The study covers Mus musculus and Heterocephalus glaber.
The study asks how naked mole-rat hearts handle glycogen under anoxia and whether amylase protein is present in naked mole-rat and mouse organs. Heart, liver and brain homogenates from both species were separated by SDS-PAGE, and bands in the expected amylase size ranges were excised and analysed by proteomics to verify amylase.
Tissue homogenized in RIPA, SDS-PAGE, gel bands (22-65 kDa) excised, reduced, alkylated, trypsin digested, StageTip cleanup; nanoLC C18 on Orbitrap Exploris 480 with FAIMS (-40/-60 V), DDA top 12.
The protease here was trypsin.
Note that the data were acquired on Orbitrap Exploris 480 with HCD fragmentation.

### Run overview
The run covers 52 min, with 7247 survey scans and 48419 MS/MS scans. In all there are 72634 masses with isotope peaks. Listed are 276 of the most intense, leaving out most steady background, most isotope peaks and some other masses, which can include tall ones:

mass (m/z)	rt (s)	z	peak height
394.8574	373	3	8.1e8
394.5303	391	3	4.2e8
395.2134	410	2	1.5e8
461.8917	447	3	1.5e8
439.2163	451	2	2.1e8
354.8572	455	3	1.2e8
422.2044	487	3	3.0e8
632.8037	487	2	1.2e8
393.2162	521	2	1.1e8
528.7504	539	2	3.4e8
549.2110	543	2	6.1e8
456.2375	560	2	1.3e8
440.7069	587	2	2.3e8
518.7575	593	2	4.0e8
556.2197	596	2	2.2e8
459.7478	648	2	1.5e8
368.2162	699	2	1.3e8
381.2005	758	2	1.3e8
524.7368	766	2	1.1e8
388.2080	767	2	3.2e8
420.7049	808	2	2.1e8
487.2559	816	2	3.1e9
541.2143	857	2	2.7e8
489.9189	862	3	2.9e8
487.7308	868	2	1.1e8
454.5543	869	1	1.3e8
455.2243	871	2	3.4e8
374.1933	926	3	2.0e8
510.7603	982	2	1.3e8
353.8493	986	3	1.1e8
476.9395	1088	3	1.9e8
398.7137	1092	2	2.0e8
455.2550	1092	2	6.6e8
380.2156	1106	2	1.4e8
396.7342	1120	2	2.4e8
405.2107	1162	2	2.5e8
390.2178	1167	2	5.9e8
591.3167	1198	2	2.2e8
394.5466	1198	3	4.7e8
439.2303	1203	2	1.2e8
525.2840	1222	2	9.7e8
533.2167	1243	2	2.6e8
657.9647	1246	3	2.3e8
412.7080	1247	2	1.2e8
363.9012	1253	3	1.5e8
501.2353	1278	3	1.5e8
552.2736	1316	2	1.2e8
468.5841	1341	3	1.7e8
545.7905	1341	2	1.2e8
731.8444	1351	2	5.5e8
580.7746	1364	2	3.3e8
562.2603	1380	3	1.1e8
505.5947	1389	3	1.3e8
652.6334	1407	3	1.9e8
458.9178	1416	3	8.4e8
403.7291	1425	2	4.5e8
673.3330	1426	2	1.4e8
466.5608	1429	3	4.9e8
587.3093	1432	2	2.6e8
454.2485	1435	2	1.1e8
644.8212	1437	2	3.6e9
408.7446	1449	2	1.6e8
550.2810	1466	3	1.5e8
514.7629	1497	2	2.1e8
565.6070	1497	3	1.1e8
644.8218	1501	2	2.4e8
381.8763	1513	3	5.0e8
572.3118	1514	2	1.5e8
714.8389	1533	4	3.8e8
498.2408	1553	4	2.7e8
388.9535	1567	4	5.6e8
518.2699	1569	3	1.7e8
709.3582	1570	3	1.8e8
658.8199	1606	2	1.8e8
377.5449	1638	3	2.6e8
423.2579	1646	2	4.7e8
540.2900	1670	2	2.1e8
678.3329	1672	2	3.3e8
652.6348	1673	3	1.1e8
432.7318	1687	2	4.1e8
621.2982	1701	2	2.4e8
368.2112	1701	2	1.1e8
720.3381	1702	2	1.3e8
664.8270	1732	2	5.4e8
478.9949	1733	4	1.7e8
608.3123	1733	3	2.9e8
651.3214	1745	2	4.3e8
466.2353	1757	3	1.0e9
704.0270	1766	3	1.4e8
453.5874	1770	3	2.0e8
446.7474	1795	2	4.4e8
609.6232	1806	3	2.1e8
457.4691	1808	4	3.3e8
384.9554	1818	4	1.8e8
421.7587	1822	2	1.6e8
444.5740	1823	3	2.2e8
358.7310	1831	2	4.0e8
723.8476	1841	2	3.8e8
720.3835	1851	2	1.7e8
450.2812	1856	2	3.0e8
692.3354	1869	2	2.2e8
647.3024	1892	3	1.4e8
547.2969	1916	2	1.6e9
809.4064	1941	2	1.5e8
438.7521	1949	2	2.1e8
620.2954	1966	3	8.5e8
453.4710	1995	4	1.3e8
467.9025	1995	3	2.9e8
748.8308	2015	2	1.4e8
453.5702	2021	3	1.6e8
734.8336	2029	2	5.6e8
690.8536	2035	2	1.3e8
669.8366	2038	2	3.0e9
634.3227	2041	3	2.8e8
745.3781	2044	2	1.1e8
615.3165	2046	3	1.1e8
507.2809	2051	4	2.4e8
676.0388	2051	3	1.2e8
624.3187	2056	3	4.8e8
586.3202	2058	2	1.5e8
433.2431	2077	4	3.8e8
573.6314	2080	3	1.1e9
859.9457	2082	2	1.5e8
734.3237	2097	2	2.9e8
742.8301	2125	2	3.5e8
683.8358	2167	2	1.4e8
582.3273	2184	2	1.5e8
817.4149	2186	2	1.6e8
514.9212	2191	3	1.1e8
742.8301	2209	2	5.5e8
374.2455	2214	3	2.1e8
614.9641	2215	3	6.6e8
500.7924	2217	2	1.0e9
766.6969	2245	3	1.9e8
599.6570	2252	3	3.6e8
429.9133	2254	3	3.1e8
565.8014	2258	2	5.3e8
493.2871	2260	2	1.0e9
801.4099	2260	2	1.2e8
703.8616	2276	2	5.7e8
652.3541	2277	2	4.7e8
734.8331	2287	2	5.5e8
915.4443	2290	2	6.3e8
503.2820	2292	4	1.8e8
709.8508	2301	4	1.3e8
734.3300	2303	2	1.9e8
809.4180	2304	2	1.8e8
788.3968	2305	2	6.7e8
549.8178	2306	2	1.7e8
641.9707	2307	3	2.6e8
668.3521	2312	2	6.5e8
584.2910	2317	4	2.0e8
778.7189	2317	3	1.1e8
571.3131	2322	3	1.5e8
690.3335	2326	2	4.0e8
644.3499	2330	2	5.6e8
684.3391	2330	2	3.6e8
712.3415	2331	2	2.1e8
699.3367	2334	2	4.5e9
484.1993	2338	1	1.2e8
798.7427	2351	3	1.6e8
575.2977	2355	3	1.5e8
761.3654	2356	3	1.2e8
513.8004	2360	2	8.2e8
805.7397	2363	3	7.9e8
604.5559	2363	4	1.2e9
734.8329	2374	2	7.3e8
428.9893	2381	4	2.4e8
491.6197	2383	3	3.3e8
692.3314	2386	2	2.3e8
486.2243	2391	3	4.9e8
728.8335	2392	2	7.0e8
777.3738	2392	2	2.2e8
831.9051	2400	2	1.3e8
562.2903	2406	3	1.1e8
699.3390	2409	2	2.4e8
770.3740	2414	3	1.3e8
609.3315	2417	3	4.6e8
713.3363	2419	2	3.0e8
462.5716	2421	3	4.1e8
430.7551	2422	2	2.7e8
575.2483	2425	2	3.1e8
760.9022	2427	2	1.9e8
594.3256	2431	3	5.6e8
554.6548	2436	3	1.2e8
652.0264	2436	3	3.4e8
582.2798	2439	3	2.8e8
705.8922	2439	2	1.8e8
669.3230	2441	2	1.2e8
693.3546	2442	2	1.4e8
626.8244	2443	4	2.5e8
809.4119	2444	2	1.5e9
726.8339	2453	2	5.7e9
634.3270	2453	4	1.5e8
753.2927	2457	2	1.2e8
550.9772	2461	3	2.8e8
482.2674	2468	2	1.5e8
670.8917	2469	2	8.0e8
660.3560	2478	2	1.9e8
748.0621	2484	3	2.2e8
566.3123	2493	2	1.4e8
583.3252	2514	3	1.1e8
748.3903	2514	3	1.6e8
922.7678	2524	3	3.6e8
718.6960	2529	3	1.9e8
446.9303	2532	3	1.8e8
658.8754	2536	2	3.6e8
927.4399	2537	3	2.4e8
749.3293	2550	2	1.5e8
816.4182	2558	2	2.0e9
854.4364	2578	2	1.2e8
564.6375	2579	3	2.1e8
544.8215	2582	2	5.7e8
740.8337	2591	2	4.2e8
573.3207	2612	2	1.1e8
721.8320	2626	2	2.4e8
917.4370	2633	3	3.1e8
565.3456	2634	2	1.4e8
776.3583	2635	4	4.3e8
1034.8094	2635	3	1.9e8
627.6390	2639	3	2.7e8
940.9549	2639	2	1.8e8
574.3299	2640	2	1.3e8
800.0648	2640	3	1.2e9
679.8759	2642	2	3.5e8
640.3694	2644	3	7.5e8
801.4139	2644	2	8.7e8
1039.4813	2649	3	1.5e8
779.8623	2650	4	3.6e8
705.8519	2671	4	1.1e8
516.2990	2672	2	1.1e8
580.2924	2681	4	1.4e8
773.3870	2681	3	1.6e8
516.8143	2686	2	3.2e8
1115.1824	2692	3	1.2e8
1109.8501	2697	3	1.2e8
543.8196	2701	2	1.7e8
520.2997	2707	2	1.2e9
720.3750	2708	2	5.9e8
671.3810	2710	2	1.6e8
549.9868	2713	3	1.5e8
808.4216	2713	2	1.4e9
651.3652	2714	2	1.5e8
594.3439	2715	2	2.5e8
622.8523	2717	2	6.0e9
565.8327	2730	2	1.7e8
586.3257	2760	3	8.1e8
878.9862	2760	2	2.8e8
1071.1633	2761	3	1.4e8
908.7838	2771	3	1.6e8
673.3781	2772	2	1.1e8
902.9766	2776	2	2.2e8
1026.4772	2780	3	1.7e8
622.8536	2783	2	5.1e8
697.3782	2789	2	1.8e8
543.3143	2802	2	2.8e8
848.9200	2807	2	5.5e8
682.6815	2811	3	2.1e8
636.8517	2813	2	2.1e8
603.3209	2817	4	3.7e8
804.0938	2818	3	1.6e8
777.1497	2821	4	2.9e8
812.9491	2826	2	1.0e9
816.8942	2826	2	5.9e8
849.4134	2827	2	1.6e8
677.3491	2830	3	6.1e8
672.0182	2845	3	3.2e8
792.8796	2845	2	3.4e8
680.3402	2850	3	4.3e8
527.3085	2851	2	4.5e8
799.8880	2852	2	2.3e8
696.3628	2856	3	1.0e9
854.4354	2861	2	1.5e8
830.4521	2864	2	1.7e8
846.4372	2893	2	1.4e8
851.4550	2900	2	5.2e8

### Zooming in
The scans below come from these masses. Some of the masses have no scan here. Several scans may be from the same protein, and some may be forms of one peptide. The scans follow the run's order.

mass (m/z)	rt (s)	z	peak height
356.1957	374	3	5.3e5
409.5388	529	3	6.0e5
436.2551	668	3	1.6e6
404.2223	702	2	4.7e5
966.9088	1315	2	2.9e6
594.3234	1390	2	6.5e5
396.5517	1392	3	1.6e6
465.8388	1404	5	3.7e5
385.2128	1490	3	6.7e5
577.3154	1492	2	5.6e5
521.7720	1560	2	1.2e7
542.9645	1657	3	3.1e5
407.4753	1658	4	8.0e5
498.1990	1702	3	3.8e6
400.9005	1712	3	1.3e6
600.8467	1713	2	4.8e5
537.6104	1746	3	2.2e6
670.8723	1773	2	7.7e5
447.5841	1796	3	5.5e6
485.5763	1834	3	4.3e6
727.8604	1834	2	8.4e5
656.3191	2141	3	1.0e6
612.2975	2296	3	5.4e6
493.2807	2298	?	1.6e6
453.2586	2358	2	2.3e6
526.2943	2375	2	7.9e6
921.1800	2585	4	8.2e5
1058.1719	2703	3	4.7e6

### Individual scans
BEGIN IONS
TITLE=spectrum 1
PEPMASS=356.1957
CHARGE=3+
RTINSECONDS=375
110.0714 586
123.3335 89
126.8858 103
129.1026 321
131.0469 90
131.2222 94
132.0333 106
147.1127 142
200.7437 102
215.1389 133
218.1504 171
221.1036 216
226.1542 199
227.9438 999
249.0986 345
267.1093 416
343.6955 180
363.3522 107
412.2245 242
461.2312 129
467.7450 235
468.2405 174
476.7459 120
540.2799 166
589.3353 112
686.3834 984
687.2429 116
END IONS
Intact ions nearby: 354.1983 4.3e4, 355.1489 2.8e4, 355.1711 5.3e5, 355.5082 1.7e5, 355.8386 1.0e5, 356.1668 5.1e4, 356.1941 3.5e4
Peptide matches:
1) LEHPKNEAK picked at isotope +1: near certain
From: [Pyruvate dehydrogenase [acetyl-transferring]]-phosphatase 1, mitochondrial (Pdp1, Q3UV70, Mus musculus)
Interpreted peaks: imm. H at 110.07, y1-H2O at 129.10, y1 at 147.11, a2 at 215.14, y2 at 218.15, int PK at 226.15, int EH-H2O at 249.10, int EH at 267.11, y6^2+ at 343.70, y7^2+ at 412.22, y4 at 461.23, y8-H2O^2+ at 467.75, y8^2+ at 476.75, int PKNEA at 540.28, y5 at 589.34, y6 at 686.38

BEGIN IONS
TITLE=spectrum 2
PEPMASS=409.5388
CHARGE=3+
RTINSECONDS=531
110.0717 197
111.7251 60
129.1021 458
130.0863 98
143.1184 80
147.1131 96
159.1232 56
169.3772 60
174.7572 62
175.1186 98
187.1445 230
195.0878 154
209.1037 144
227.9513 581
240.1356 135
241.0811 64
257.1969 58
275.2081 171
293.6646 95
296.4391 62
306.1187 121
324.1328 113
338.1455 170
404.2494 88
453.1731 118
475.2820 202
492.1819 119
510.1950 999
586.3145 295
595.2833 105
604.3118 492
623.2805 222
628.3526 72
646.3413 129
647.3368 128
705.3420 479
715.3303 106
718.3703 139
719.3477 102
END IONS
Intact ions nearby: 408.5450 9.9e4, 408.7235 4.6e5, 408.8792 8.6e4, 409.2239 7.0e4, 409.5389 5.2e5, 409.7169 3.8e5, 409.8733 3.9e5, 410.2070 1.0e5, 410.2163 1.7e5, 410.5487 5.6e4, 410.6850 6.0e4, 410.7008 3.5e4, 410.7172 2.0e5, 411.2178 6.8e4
Peptide matches:
1) HGEEGIEAEKK: near certain
From: Damage-control phosphatase ARMT1 (Armt1, A6H630, Mus musculus)
Interpreted peaks: imm. H at 110.07, y1-H2O at 129.10, y1-NH3 at 130.09, y1 at 147.11, b2 at 195.09, y2-H2O at 257.20, y2 at 275.21, y5-H2O^2+ at 293.66, b3-H2O at 306.12, b3 at 324.13, y3 at 404.25, b4 at 453.17, b5-H2O at 492.18, b5 at 510.20, y5-H2O at 586.31, a6 at 595.28, b6 at 623.28

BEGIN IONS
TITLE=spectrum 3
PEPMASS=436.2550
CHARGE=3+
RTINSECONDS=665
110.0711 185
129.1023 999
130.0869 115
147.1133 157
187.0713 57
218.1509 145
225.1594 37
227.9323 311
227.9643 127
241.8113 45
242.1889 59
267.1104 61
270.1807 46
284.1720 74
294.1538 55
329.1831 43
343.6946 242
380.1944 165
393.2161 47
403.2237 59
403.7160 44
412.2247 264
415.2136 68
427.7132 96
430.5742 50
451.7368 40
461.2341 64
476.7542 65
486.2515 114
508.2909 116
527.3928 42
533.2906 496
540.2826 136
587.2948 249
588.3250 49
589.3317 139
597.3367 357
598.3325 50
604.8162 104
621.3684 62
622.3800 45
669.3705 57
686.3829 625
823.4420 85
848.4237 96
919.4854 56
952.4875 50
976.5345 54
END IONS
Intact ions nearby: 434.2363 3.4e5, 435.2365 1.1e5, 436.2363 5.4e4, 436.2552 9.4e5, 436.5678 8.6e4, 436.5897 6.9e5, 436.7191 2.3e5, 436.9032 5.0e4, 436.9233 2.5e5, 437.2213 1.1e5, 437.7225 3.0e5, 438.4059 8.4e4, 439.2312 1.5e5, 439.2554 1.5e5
Peptide matches:
1) LKLEHPKNEAK: near certain
From: [Pyruvate dehydrogenase [acetyl-transferring]]-phosphatase 1, mitochondrial (Pdp1, Q3UV70, Mus musculus)
Interpreted peaks: imm. H at 110.07, y1-H2O at 129.10, y1-NH3 at 130.09, y1 at 147.11, y2 at 218.15, b2-NH3 at 225.16, b2 at 242.19, int EH at 267.11, y3-H2O at 329.18, y6^2+ at 343.69, int LEH at 380.19, y7-H2O^2+ at 403.22, y7-NH3^2+ at 403.72, y7^2+ at 412.22, precursor-NH3^3+ at 430.57, y4 at 461.23, y8^2+ at 476.75, int KLEH at 508.29, y9^2+ at 533.29, int PKNEA at 540.28, y10-H2O^2+ at 588.33, y5 at 589.33, y10^2+ at 597.34, b5 at 621.37, y6 at 686.38, y7 at 823.44, y8 at 952.49

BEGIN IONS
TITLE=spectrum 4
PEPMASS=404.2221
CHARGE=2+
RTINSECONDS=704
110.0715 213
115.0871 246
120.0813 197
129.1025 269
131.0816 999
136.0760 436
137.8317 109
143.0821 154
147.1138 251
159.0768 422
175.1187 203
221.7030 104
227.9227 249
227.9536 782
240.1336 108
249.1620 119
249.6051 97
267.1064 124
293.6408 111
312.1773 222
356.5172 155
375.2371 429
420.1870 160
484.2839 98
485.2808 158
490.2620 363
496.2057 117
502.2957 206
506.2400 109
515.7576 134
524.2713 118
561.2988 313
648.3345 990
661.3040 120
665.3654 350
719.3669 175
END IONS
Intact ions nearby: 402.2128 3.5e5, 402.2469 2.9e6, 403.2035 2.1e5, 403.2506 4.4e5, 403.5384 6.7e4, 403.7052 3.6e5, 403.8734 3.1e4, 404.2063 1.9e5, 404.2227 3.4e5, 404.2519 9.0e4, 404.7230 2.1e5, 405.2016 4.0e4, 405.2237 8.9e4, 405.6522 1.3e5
Peptide matches: unknown
Seems to contain ions of: SASADLSR/2 at m/z 403.70, with b2 at 159.08, y1 at 175.12, y3 at 375.24, y4 at 490.26, y5 at 561.30, y6 at 648.33, y7 at 719.37

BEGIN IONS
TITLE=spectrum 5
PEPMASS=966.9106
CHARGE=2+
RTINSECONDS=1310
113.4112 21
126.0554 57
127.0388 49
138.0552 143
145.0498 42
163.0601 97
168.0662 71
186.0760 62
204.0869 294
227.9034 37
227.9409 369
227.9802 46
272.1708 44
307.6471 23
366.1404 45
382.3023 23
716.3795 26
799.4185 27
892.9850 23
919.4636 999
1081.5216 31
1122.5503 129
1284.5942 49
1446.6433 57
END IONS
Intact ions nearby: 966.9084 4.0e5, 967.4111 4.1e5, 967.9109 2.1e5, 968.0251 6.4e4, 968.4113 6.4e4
Peptide matches: unknown

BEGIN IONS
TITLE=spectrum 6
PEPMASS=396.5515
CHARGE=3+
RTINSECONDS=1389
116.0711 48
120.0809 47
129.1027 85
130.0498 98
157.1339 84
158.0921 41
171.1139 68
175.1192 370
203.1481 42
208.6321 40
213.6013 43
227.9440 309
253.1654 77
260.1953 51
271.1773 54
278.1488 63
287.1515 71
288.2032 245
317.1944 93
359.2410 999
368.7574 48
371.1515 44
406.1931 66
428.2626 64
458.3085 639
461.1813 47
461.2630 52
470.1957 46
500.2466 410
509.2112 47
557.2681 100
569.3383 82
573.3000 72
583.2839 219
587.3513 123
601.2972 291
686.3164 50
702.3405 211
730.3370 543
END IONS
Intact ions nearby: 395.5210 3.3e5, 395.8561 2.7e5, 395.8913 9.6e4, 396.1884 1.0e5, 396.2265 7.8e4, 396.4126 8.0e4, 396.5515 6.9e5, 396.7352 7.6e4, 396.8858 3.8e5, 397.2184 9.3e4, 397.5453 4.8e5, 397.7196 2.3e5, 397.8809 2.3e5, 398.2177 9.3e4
Peptide matches:
1) LRDDTEVAIR: near certain
From: Neurofilament medium polypeptide (Nefm, A0AAX6PCW1, Heterocephalus glaber)
Interpreted peaks: y1-NH3 at 158.09, int VA at 171.11, y1 at 175.12, b2-NH3 at 253.17, y2-NH3 at 271.18, y2 at 288.20, y3 at 359.24, y4 at 458.31, b4 at 500.25, y5-H2O at 569.34, a5 at 573.30, b5-H2O at 583.28, y5 at 587.35, b5 at 601.30, a6 at 702.34, b6 at 730.34

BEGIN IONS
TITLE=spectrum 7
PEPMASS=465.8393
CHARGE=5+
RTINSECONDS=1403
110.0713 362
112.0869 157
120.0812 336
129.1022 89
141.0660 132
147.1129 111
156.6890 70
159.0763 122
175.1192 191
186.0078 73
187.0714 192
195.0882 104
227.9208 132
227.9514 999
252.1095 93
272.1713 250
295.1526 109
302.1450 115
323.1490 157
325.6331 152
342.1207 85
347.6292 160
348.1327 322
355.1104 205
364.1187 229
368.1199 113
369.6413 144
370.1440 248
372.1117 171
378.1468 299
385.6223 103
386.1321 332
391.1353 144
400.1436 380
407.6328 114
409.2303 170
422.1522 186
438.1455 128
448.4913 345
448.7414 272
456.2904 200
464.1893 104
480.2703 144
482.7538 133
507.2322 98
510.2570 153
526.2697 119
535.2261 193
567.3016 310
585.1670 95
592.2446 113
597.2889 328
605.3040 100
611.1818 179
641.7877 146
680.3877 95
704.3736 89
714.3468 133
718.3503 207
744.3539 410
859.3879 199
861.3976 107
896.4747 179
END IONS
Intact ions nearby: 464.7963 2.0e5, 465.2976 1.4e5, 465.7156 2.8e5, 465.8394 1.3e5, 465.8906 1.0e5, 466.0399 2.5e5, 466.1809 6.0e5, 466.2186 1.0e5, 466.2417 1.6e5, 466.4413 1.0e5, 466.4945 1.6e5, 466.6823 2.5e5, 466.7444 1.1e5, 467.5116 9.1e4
Peptide matches:
1) AGGHPDPDKNRPNAAFLSAHPR: very likely
From: Tubulin-specific chaperone E (Tbce, Q8CIV8, Mus musculus)
Interpreted peaks: imm. H at 110.07, imm. R-NH3 at 112.09, imm. F at 120.08, y1 at 175.12, y2 at 272.17, a4 at 295.15, b4 at 323.15, y3 at 409.23, y4 at 480.27, a6 at 507.23, b6 at 535.23, y5 at 567.30, y6 at 680.39, b14^2+ at 714.35

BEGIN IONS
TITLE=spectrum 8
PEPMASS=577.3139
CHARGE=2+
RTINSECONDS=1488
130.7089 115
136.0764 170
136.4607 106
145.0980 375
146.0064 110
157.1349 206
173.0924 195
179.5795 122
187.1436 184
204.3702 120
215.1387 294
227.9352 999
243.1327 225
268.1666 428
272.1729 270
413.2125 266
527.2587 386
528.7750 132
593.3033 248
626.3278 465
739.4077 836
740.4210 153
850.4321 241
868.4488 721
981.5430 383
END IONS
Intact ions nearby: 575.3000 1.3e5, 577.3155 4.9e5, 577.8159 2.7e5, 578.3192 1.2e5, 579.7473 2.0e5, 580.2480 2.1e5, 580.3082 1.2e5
Peptide matches:
1) ATLELVNHEK: near certain
From: Neurofilament medium polypeptide (Nefm, A0AAX6PCW1, Heterocephalus glaber)
Interpreted peaks: a2 at 145.10, b2 at 173.09, int TL-CO at 187.14, int TL at 215.14, int LE at 243.13, b3-H2O at 268.17, y3 at 413.21, y4 at 527.26, y5 at 626.33, y6 at 739.41, y7-H2O at 850.43, y7 at 868.45, y8 at 981.54

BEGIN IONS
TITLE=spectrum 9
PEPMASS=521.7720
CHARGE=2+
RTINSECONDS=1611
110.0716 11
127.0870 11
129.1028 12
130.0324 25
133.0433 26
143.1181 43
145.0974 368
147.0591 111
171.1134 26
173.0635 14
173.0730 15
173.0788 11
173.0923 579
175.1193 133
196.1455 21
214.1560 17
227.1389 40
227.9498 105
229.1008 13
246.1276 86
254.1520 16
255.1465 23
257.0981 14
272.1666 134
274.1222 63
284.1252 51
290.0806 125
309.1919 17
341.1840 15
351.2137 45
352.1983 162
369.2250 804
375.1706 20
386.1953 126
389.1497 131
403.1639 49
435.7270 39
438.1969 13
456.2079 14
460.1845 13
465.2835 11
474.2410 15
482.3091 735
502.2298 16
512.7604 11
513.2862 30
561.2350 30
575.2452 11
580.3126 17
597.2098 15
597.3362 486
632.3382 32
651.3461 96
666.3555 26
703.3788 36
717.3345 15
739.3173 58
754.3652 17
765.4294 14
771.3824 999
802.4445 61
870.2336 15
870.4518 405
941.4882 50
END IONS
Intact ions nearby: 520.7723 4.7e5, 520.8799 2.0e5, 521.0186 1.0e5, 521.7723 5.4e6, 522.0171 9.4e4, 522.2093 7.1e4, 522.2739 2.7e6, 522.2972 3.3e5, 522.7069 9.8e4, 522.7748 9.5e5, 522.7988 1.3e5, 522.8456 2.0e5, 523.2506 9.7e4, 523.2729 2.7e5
Peptide matches:
1) TAIC(cam)DIPPR: near certain
From: Tubulin beta chain-like (LOC101699451, A0AAX6QPG3, Heterocephalus glaber)
Interpreted peaks: imm. C(cam) at 133.04, a2 at 145.10, b2 at 173.09, y1 at 175.12, int IC(cam)-CO at 246.13, y2-NH3 at 255.15, int IC(cam) at 274.12, y3-H2O at 351.21, y3-NH3 at 352.20, y3 at 369.23, int IC(cam)D at 389.15, y7^2+ at 435.73, int AIC(cam)D at 460.18, y4-NH3 at 465.28, y4 at 482.31, int IC(cam)DI at 502.23, b5 at 561.24, y5-NH3 at 580.31, y5 at 597.34, y7 at 870.45, y8 at 941.49

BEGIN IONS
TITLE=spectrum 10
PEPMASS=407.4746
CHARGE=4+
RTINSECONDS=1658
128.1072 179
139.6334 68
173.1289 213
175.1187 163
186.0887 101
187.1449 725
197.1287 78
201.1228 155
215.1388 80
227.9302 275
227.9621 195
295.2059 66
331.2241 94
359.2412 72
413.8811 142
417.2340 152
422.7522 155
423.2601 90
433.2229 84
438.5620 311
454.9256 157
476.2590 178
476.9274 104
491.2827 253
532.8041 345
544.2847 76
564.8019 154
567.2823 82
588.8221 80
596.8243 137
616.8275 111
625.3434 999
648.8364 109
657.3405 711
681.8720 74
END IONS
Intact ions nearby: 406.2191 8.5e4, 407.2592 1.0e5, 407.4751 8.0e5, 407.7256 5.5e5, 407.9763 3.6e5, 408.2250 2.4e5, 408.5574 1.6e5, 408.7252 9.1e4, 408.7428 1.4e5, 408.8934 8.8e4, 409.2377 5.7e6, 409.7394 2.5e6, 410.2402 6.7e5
Peptide matches:
1) VTLGQM(ox)HGLLTERR: near certain
From: [Pyruvate dehydrogenase [acetyl-transferring]]-phosphatase 1, mitochondrial (Pdp1, Q3UV70, Mus musculus)
Interpreted peaks: a2 at 173.13, y1 at 175.12, b2 at 201.12, y2 at 331.22, y7^2+ at 422.75, y11^3+ at 438.56, y12^3+ at 476.26, y8^2+ at 491.28, y9-CH4SO^2+ at 532.80, y4-NH3 at 544.28, y9^2+ at 564.80, y11-CH4SO^2+ at 625.34, b12^2+ at 648.84, y11^2+ at 657.34

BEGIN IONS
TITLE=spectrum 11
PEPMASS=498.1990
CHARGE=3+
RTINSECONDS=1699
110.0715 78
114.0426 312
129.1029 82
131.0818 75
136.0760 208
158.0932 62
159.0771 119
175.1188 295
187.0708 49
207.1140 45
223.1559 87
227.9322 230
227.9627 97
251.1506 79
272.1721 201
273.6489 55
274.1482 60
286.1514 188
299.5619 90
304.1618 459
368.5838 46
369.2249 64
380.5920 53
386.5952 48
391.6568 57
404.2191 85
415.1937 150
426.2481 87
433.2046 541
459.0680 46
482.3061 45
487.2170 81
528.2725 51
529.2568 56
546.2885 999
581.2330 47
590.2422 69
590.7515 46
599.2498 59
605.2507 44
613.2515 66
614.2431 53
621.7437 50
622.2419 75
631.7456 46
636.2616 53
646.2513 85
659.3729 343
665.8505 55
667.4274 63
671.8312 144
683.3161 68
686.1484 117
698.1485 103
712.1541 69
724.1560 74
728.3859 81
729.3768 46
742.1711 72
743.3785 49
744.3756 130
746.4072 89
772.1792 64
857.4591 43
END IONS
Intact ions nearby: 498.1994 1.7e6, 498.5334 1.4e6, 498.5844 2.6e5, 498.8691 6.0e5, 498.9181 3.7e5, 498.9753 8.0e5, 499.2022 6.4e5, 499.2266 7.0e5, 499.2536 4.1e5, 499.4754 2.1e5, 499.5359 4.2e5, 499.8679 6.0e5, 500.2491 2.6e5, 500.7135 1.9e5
Peptide matches: unidentified

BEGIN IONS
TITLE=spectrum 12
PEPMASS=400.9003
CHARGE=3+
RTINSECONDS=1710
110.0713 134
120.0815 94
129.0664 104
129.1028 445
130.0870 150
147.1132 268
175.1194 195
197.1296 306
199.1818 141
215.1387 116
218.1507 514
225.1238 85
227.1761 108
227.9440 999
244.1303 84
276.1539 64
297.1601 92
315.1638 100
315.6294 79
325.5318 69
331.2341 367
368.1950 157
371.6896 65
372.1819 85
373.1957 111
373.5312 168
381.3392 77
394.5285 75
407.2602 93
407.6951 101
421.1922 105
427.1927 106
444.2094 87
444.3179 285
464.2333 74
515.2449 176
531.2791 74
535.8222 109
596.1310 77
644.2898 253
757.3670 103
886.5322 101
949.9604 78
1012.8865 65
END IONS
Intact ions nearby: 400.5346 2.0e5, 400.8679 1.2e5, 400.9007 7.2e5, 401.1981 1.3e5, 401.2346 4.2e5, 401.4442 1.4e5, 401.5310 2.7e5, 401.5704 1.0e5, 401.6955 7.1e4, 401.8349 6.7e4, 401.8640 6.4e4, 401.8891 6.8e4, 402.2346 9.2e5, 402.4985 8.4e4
Peptide matches:
1) ADKAEEIIIAK: near certain
From: Tubulin-specific chaperone E (Tbce, Q8CIV8, Mus musculus)
Interpreted peaks: y1-H2O at 129.10, y1-NH3 at 130.09, y1 at 147.11, y2 at 218.15, b3-H2O at 297.16, b3 at 315.16, y3 at 331.23, b4-H2O at 368.20, int DKAE at 444.21, y4 at 444.32, b5 at 515.24, b6 at 644.29, b7 at 757.37, y8 at 886.53

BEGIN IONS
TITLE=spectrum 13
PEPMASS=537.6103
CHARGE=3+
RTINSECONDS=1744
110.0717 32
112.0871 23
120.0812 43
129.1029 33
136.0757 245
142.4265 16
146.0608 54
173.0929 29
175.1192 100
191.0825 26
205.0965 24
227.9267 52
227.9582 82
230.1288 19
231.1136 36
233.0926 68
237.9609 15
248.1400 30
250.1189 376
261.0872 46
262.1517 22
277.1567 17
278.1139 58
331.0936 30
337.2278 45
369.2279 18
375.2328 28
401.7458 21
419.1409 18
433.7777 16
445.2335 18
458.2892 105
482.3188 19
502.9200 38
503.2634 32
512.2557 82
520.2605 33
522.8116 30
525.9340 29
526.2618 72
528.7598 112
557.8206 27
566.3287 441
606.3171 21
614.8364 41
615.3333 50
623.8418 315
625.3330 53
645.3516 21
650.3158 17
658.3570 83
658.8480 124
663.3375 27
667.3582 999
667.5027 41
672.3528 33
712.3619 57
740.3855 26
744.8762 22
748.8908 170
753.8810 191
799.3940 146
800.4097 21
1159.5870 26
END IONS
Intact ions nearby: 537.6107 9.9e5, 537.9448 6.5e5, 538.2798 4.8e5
Peptide matches:
1) NYSDSELEKITRR: near certain
From: Glutamate dehydrogenase 1, mitochondrial (GLUD1, A0A0P6J7T9, Heterocephalus glaber)
Interpreted peaks: imm. R-NH3 at 112.09, imm. Y at 136.08, y1 at 175.12, a2 at 250.12, b2-NH3 at 261.09, b2 at 278.11, y5^2+ at 337.23, y6^2+ at 401.75, int SDSE at 419.14, y7^2+ at 458.29, y8^2+ at 522.81, y9-NH3^2+ at 557.82, y9^2+ at 566.33, y10-H2O^2+ at 614.84, y10-NH3^2+ at 615.33, y10^2+ at 623.84, y11-H2O^2+ at 658.36, y11-NH3^2+ at 658.85, y11^2+ at 667.36, y12^2+ at 748.89

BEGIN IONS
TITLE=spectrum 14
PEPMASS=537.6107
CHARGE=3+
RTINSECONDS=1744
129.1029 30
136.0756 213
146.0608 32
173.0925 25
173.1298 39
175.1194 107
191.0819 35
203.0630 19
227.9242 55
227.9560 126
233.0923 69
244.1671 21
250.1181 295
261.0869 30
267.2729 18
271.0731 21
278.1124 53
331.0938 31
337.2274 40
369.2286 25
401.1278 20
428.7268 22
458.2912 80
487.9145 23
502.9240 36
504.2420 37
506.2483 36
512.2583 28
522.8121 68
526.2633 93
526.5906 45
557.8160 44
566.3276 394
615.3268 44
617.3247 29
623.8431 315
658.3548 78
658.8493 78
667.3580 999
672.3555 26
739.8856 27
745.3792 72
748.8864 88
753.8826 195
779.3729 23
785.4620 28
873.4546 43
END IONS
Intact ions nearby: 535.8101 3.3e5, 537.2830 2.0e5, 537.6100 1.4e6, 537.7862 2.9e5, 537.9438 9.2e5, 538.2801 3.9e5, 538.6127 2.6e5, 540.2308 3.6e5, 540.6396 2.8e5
Same precursor as scan 13 and at about the same time. Shared peaks include that scan's y1, y5^2+, y7^2+, y8^2+, y9^2+, y10^2+, y11^2+ and y12^2+.
Peptide matches:
1) NYSDSELEKITRR: near certain
From: Glutamate dehydrogenase 1, mitochondrial (GLUD1, A0A0P6J7T9, Heterocephalus glaber)
Interpreted peaks: imm. Y at 136.08, y1 at 175.12, a2 at 250.12, b2-NH3 at 261.09, b2 at 278.11, y5^2+ at 337.23, y7^2+ at 458.29, y8^2+ at 522.81, y9-NH3^2+ at 557.82, y9^2+ at 566.33, y10-NH3^2+ at 615.33, y10^2+ at 623.84, y11-H2O^2+ at 658.35, y11-NH3^2+ at 658.85, y11^2+ at 667.36, y12-H2O^2+ at 739.89, y12^2+ at 748.89, y6-NH3 at 785.46

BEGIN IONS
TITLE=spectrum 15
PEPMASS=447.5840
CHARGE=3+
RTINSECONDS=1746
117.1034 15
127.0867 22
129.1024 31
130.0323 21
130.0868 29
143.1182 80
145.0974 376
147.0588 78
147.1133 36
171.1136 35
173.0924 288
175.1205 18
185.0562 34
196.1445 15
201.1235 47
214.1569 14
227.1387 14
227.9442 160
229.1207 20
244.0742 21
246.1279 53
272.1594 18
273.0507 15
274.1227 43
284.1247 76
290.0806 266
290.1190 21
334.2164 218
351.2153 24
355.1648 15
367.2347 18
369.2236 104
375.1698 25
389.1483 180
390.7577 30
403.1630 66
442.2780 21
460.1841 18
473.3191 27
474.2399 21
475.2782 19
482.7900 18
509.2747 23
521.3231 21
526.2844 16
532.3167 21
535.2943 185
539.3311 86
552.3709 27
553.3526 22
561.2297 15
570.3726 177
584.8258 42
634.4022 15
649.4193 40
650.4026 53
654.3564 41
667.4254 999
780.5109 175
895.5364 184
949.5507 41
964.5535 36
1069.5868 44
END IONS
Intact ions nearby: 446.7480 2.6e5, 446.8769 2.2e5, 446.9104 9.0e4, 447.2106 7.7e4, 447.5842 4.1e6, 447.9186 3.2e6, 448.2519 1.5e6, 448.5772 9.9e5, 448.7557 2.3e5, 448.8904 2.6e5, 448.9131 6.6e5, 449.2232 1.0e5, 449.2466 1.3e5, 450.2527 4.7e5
Against scan 9, the neutral mass is about 298.20 Da heavier. The peaks in common include that scan's b2 and b5. Shifted by that mass, divided by the ion's charge: scan 9's y1 to 473.32 (y4 here), y3 to 667.43 (y6 here), y4 to 780.51 (y7 here), y5 to 895.54 (y8 here), y7^2+ to 584.83 (y10^2+ here).
Peptide matches:
1) TAIC(cam)DIPPRGLK: near certain
From: Tubulin beta chain-like (LOC101699451, A0AAX6QPG3, Heterocephalus glaber)
Interpreted peaks: y1-H2O at 129.10, y1-NH3 at 130.09, int GL-CO at 143.12, a2 at 145.10, y1 at 147.11, int GL at 171.11, b2 at 173.09, int DI-CO at 201.12, int DI at 229.12, int IC(cam)-CO at 246.13, int IC(cam) at 274.12, y6^2+ at 334.22, int PPR at 351.22, int IC(cam)D at 389.15, y7^2+ at 390.76, int AIC(cam)D at 460.18, y4 at 473.32, int PPRGL at 521.32, b5 at 561.23, y5 at 570.37, y10^2+ at 584.83, y6-NH3 at 650.40, y6 at 667.43, y7 at 780.51, y8 at 895.54

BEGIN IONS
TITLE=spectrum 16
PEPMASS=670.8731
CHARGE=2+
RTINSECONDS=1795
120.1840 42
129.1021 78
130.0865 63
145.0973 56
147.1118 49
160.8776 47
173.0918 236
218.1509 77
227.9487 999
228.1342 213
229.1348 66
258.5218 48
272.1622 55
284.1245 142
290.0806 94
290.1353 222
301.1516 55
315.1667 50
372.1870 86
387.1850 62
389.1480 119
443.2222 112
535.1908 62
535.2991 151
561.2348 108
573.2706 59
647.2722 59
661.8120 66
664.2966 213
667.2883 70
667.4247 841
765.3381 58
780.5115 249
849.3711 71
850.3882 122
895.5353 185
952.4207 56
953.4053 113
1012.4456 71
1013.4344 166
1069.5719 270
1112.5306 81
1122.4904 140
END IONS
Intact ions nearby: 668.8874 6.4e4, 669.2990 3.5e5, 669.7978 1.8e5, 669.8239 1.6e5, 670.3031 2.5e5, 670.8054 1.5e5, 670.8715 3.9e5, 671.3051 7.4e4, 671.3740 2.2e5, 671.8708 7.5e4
Same neutral mass as scan 15, at another charge. Shared peaks include scan 15's b2, b5, y1, y6, y7 and y8.
Peptide matches:
1) TAIC(cam)DIPPRGLK: very likely
From: Tubulin beta chain-like (LOC101699451, A0AAX6QPG3, Heterocephalus glaber)
Interpreted peaks: y1-H2O at 129.10, y1-NH3 at 130.09, a2 at 145.10, y1 at 147.11, b2 at 173.09, int IC(cam)D at 389.15, b5 at 561.23, y6 at 667.42, y7 at 780.51, y8 at 895.54

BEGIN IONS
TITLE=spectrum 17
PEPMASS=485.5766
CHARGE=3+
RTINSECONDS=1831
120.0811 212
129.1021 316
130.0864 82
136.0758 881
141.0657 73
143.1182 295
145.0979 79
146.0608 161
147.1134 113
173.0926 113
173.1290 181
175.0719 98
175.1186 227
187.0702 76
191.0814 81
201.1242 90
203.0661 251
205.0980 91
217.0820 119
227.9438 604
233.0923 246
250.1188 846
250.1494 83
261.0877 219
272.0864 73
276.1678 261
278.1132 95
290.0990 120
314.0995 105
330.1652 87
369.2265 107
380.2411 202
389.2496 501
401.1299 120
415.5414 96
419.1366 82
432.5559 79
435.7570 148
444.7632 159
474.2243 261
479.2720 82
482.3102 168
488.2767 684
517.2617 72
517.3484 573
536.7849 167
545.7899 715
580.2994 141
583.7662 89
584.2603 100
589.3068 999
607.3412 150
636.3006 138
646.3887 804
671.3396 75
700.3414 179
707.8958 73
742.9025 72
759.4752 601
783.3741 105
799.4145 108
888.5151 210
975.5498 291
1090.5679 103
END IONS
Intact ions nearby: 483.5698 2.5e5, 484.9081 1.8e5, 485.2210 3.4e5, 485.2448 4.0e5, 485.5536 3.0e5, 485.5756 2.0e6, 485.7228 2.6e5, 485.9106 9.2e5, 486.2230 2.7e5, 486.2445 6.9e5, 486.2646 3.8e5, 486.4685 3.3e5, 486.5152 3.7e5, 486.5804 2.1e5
Compared with scan 13, the neutral mass is about 156.10 Da lighter. The peaks in common include that scan's b2 and y1. Moved by the same mass, divided by the ion's charge: that scan's y7^2+ to 380.24 (y6^2+ here), y8^2+ to 444.76 (y7^2+ here), y9^2+ to 488.28 (y8^2+ here), y10^2+ to 545.79 (y9^2+ here), y11^2+ to 589.31 (y10^2+ here).
Peptide matches:
1) NYSDSELEKITR: near certain
From: Glutamate dehydrogenase 1, mitochondrial (GLUD1, A0A0P6J7T9, Heterocephalus glaber)
Interpreted peaks: imm. Y at 136.08, int SD-CO at 175.07, y1 at 175.12, int SD at 203.07, int SE at 217.08, a2 at 250.12, b2-NH3 at 261.09, int SDS-H2O at 272.09, y2 at 276.17, b2 at 278.11, int SDS at 290.10, int SEL at 330.17, y6^2+ at 380.24, y3 at 389.25, y7-H2O^2+ at 435.76, y7^2+ at 444.76, y8-H2O^2+ at 479.27, y8^2+ at 488.28, y4 at 517.35, y9-H2O^2+ at 536.78, y9^2+ at 545.79, y10-H2O^2+ at 580.30, y10^2+ at 589.31, y5 at 646.39, y6 at 759.48, y7 at 888.52, y8 at 975.55, y9 at 1090.57

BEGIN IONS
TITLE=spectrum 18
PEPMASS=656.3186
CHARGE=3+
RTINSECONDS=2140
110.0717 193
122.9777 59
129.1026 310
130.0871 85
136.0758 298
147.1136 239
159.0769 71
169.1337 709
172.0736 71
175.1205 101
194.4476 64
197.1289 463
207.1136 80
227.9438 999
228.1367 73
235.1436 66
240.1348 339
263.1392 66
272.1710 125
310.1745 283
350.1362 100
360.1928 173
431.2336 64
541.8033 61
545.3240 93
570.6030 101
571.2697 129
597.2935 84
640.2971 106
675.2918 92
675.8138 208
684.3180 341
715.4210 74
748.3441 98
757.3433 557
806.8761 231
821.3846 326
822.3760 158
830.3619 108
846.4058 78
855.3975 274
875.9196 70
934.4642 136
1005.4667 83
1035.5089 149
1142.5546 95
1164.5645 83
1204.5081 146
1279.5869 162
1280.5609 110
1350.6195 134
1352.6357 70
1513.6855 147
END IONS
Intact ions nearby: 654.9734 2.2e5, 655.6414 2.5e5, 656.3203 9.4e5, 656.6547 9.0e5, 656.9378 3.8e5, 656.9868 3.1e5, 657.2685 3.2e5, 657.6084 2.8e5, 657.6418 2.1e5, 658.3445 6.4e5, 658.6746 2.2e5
Peptide matches:
1) ASVPVYADETLHSTGEYK: near certain
From: Adherens junction-associated protein 1 (Ajap1, A2ALI5, Mus musculus)
Interpreted peaks: imm. H at 110.07, y1-H2O at 129.10, y1-NH3 at 130.09, imm. Y at 136.08, y1 at 147.11, b2 at 159.08, int VP-CO at 169.13, int VP at 197.13, int VY-CO at 235.14, b3-H2O at 240.13, int VY at 263.14, y2 at 310.17, int YAD at 350.14, int PVY at 360.19, y15^3+ at 570.60, y5 at 597.29, y11^2+ at 640.30, y12^2+ at 675.81, y6 at 684.32, y13-H2O^2+ at 748.34, y13^2+ at 757.34, y14^2+ at 806.88, y7 at 821.38, y15-H2O^2+ at 846.41, y15^2+ at 855.40, y8 at 934.46, y9 at 1035.51, y10 at 1164.56, y11 at 1279.59, y12 at 1350.62, b13-H2O at 1352.64, y13 at 1513.69

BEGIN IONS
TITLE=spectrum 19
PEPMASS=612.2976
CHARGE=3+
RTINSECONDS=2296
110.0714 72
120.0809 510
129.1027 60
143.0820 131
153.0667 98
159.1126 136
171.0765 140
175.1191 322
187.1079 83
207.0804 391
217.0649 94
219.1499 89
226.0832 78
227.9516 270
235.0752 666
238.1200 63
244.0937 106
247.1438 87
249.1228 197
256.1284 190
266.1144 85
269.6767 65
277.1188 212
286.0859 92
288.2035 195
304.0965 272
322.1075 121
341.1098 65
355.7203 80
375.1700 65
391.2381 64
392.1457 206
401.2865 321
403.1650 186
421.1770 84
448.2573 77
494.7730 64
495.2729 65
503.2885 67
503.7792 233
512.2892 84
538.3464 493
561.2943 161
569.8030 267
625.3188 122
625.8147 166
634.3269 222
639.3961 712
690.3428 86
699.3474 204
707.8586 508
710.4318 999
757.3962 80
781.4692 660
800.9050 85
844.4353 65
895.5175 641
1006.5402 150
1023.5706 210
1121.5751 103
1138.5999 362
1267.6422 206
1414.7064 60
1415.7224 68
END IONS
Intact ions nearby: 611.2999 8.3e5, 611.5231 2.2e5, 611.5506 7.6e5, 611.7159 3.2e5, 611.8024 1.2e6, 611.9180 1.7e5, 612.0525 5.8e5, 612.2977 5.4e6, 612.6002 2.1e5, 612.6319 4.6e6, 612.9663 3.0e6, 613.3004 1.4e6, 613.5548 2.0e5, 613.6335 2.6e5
Peptide matches:
1) M(ox)SSVFEDQNAATHLIR: near certain
From: [Pyruvate dehydrogenase [acetyl-transferring]]-phosphatase 1, mitochondrial (Pdp1, Q3UV70, Mus musculus)
Interpreted peaks: imm. H at 110.07, imm. F at 120.08, int AA at 143.08, int SV-CO at 159.11, b2-CH4SO at 171.08, y1 at 175.12, int SV at 187.11, a2 at 207.08, b2-H2O at 217.06, int VF-CO at 219.15, b2 at 235.08, int DQ at 244.09, int VF at 247.14, int FE-CO at 249.12, y4^2+ at 269.68, int FE at 277.12, y2 at 288.20, b3-H2O at 304.10, b3 at 322.11, y6^2+ at 355.72, y7^2+ at 391.24, int FED at 392.15, y3 at 401.29, b4-H2O at 403.17, b4 at 421.18, y8^2+ at 448.26, y9-H2O^2+ at 503.29, y9-NH3^2+ at 503.78, y9^2+ at 512.29, y4 at 538.35, y10-NH3^2+ at 561.29, y10^2+ at 569.80, y11-H2O^2+ at 625.32, y11-NH3^2+ at 625.81, y11^2+ at 634.33, y5 at 639.40, y12-NH3^2+ at 699.35, y12^2+ at 707.86, y6 at 710.43, y13^2+ at 757.40, y7 at 781.47, y14^2+ at 800.91, y8 at 895.52, y9-NH3 at 1006.54, y9 at 1023.57, y10-NH3 at 1121.58, y10 at 1138.60, y11 at 1267.64, y12 at 1414.71

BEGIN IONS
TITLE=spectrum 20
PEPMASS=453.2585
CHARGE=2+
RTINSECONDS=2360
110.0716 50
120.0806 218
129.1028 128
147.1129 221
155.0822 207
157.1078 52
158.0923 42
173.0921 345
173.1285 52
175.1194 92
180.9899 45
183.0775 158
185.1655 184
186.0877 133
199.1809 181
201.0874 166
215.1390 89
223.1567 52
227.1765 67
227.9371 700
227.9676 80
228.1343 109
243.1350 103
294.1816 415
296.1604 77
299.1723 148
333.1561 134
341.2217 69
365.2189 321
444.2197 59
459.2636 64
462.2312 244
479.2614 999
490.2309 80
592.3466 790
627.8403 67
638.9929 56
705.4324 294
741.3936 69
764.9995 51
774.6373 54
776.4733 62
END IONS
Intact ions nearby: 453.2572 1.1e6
Peptide matches:
1) EALINAFK: near certain
From: [Pyruvate dehydrogenase [acetyl-transferring]]-phosphatase 1, mitochondrial (Pdp1, Q3UV70, Mus musculus)
Interpreted peaks: imm. F at 120.08, y1-H2O at 129.10, y1 at 147.11, int NA-CO at 158.09, a2 at 173.09, b2-H2O at 183.08, int NA at 186.09, int LI-CO at 199.18, b2 at 201.09, int LI at 227.18, int IN at 228.13, y2 at 294.18, b3-H2O at 296.16, int INA at 299.17, int NAF at 333.16, int LIN at 341.22, y3 at 365.22, y4-NH3 at 462.23, y4 at 479.26, y5 at 592.35, y6 at 705.43, b7-H2O at 741.39, y7 at 776.47

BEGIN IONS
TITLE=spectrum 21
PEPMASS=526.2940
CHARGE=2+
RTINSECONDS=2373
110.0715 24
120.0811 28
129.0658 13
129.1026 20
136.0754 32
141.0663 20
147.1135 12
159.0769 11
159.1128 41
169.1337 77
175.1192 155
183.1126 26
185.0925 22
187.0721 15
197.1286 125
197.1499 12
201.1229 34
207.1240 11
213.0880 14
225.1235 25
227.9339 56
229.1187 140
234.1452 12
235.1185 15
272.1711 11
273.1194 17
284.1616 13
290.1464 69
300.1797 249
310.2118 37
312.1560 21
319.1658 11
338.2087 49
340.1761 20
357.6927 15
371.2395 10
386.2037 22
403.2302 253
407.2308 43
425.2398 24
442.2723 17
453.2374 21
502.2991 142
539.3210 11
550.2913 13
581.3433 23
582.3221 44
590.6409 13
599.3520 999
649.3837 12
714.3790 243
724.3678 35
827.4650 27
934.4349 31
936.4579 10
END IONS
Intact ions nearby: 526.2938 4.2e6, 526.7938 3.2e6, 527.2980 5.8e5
Peptide matches: unknown

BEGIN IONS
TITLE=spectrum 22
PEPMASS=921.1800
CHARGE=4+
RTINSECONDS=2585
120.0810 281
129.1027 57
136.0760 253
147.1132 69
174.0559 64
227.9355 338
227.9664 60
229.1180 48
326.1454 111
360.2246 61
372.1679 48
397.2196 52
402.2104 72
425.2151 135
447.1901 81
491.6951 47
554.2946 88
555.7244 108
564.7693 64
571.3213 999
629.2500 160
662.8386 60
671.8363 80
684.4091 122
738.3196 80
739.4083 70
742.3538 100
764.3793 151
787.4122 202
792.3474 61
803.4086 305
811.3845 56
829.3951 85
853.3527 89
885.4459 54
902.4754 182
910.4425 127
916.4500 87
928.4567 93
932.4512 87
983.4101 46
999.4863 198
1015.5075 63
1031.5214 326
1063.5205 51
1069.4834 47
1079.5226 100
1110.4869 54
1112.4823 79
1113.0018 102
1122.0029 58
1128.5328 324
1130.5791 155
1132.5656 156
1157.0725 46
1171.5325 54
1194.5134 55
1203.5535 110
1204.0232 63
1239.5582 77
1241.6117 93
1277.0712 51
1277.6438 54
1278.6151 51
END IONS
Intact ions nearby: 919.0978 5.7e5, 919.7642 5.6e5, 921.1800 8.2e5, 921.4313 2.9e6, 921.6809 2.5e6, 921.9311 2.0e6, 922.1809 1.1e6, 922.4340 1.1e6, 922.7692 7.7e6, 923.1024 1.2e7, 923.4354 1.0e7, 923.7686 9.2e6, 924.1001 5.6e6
Peptide matches:
1) MSM(diox)KEVDEQM(ox)LNVQNKNSSYFVEWIPNNMK: long shot
2) M(diox)SMKEVDEQM(ox)LNVQNKNSSYFVEWIPNNMK: long shot
From: Tubulin beta chain-like (LOC101699451, A0AAX6QPG3, Heterocephalus glaber), if the peptide is right
Interpreted peaks (first sequence): imm. F at 120.08, y1-H2O at 129.10, imm. Y at 136.08, y1 at 147.11, int PNN at 326.15, b8^2+ at 491.70, b9^2+ at 555.72, b10^2+ at 629.25, b6 at 738.32, y12^2+ at 764.38, b13^2+ at 792.35, b7 at 853.35, y7-NH3 at 885.45, y7 at 902.48, y8 at 1031.52, b18-NH3^2+ at 1069.48, b19-H2O^2+ at 1112.48, b19-NH3^2+ at 1113.00, y9 at 1130.58, b20-NH3^2+ at 1194.51, y10 at 1277.64

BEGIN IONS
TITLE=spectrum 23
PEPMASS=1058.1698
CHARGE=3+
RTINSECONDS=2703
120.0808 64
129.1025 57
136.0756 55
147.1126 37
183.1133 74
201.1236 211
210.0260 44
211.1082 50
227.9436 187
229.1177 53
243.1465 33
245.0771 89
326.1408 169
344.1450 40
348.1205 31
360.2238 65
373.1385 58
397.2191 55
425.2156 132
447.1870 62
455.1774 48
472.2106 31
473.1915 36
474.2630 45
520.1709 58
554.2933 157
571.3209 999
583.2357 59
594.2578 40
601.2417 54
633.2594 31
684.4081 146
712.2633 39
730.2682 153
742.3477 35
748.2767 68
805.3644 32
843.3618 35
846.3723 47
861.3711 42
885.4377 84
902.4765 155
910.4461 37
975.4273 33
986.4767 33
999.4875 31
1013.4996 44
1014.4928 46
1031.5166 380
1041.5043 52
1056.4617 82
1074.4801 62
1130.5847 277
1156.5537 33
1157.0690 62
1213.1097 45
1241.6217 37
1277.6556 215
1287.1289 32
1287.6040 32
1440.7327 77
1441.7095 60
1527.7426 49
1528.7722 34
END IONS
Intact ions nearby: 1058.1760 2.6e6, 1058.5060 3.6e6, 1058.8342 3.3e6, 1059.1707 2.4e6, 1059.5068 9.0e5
Peptide matches:
1) EVDEQM(ox)LNVQNKNSSYFVEWIPNNMK: very likely
From: Tubulin beta chain-like (LOC101699451, A0AAX6QPG3, Heterocephalus glaber)
Interpreted peaks: imm. F at 120.08, y1-H2O at 129.10, imm. Y at 136.08, y1 at 147.11, a2 at 201.12, b2-H2O at 211.11, b2 at 229.12, int NK at 243.15, int DE at 245.08, b3-H2O at 326.14, b3 at 344.15, int DEQ at 373.14, b4-H2O at 455.18, b4 at 473.19, int DEQM(ox) at 520.17, b5-H2O at 583.24, b5 at 601.24, b6-H2O at 730.27, b6 at 748.28, b7-H2O at 843.36, b7 at 861.37, y7-NH3 at 885.44, y7 at 902.48, b8 at 975.43, y8-H2O at 1013.50, y8-NH3 at 1014.49, y8 at 1031.52, y17-NH3^2+ at 1041.50, b9-H2O at 1056.46, b9 at 1074.48, y9 at 1130.58, y19^2+ at 1156.55, y20^2+ at 1213.11, y10 at 1277.66, y11 at 1440.73, y12 at 1527.74

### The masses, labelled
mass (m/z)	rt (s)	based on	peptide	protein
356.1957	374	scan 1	LEHPKNEAK picked at isotope +1	Pdp1
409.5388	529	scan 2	HGEEGIEAEKK	Armt1
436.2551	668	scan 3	LKLEHPKNEAK	Pdp1
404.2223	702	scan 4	unknown	-
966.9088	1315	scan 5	unknown	-
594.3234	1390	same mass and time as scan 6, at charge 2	LRDDTEVAIR	Nefm
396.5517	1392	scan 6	LRDDTEVAIR	Nefm
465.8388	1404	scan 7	AGGHPDPDKNRPNAAFLSAHPR	Tbce
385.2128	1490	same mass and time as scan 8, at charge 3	ATLELVNHEK	Nefm
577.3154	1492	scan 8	ATLELVNHEK	Nefm
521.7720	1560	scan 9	TAIC(cam)DIPPR	Tubulin beta chain-like (A0AAX6QPG3)
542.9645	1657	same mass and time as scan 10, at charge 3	VTLGQM(ox)HGLLTERR	Pdp1
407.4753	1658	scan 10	VTLGQM(ox)HGLLTERR	Pdp1
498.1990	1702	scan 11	unknown	-
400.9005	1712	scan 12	ADKAEEIIIAK	Tbce
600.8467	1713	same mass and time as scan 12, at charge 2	ADKAEEIIIAK	Tbce
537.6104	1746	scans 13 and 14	NYSDSELEKITRR	GLUD1
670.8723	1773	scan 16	TAIC(cam)DIPPRGLK	Tubulin beta chain-like (A0AAX6QPG3)
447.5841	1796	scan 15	TAIC(cam)DIPPRGLK	Tubulin beta chain-like (A0AAX6QPG3)
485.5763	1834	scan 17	NYSDSELEKITR	GLUD1
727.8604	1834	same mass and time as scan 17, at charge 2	NYSDSELEKITR	GLUD1
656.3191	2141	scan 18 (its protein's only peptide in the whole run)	ASVPVYADETLHSTGEYK	Ajap1 (rests on one peptide)
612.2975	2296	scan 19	M(ox)SSVFEDQNAATHLIR	Pdp1
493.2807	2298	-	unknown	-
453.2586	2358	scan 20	EALINAFK	Pdp1
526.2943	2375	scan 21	unknown	-
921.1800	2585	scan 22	MSM(diox)KEVDEQM(ox)LNVQNKNSSYFVEWIPNNMK (only a guess)	Tubulin beta chain-like (A0AAX6QPG3), if the peptide is right
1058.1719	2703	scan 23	EVDEQM(ox)LNVQNKNSSYFVEWIPNNMK	Tubulin beta chain-like (A0AAX6QPG3)

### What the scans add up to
- Scans 1, 3, 10, 19 and 20: 5 peptides of [Pyruvate dehydrogenase [acetyl-transferring]]-phosphatase 1, mitochondrial (Pdp1, Q3UV70, Mus musculus). These scans cover residues 234-241, 325-335, 453-466 and 469-484 of its 538 residues.
- Scans 6 and 8: 2 peptides of Neurofilament medium polypeptide (Nefm, A0AAX6PCW1, Heterocephalus glaber). These scans cover residues 154-163 and 190-199 of its 854 residues.
- Scans 7 and 12: 2 peptides of Tubulin-specific chaperone E (Tbce, Q8CIV8, Mus musculus). These scans cover residues 348-358 and 393-414 of its 524 residues.
- Scans 9, 15, 16 and 23: 3 peptides of Tubulin beta chain-like (LOC101699451, A0AAX6QPG3, Heterocephalus glaber). These scans cover residues 128-165 of its 248 residues. Scan 22 may belong here too.
- Scans 13, 14 and 17: 2 peptides of Glutamate dehydrogenase 1, mitochondrial (GLUD1, A0A0P6J7T9, Heterocephalus glaber). These scans cover residues 188-200 of its 554 residues.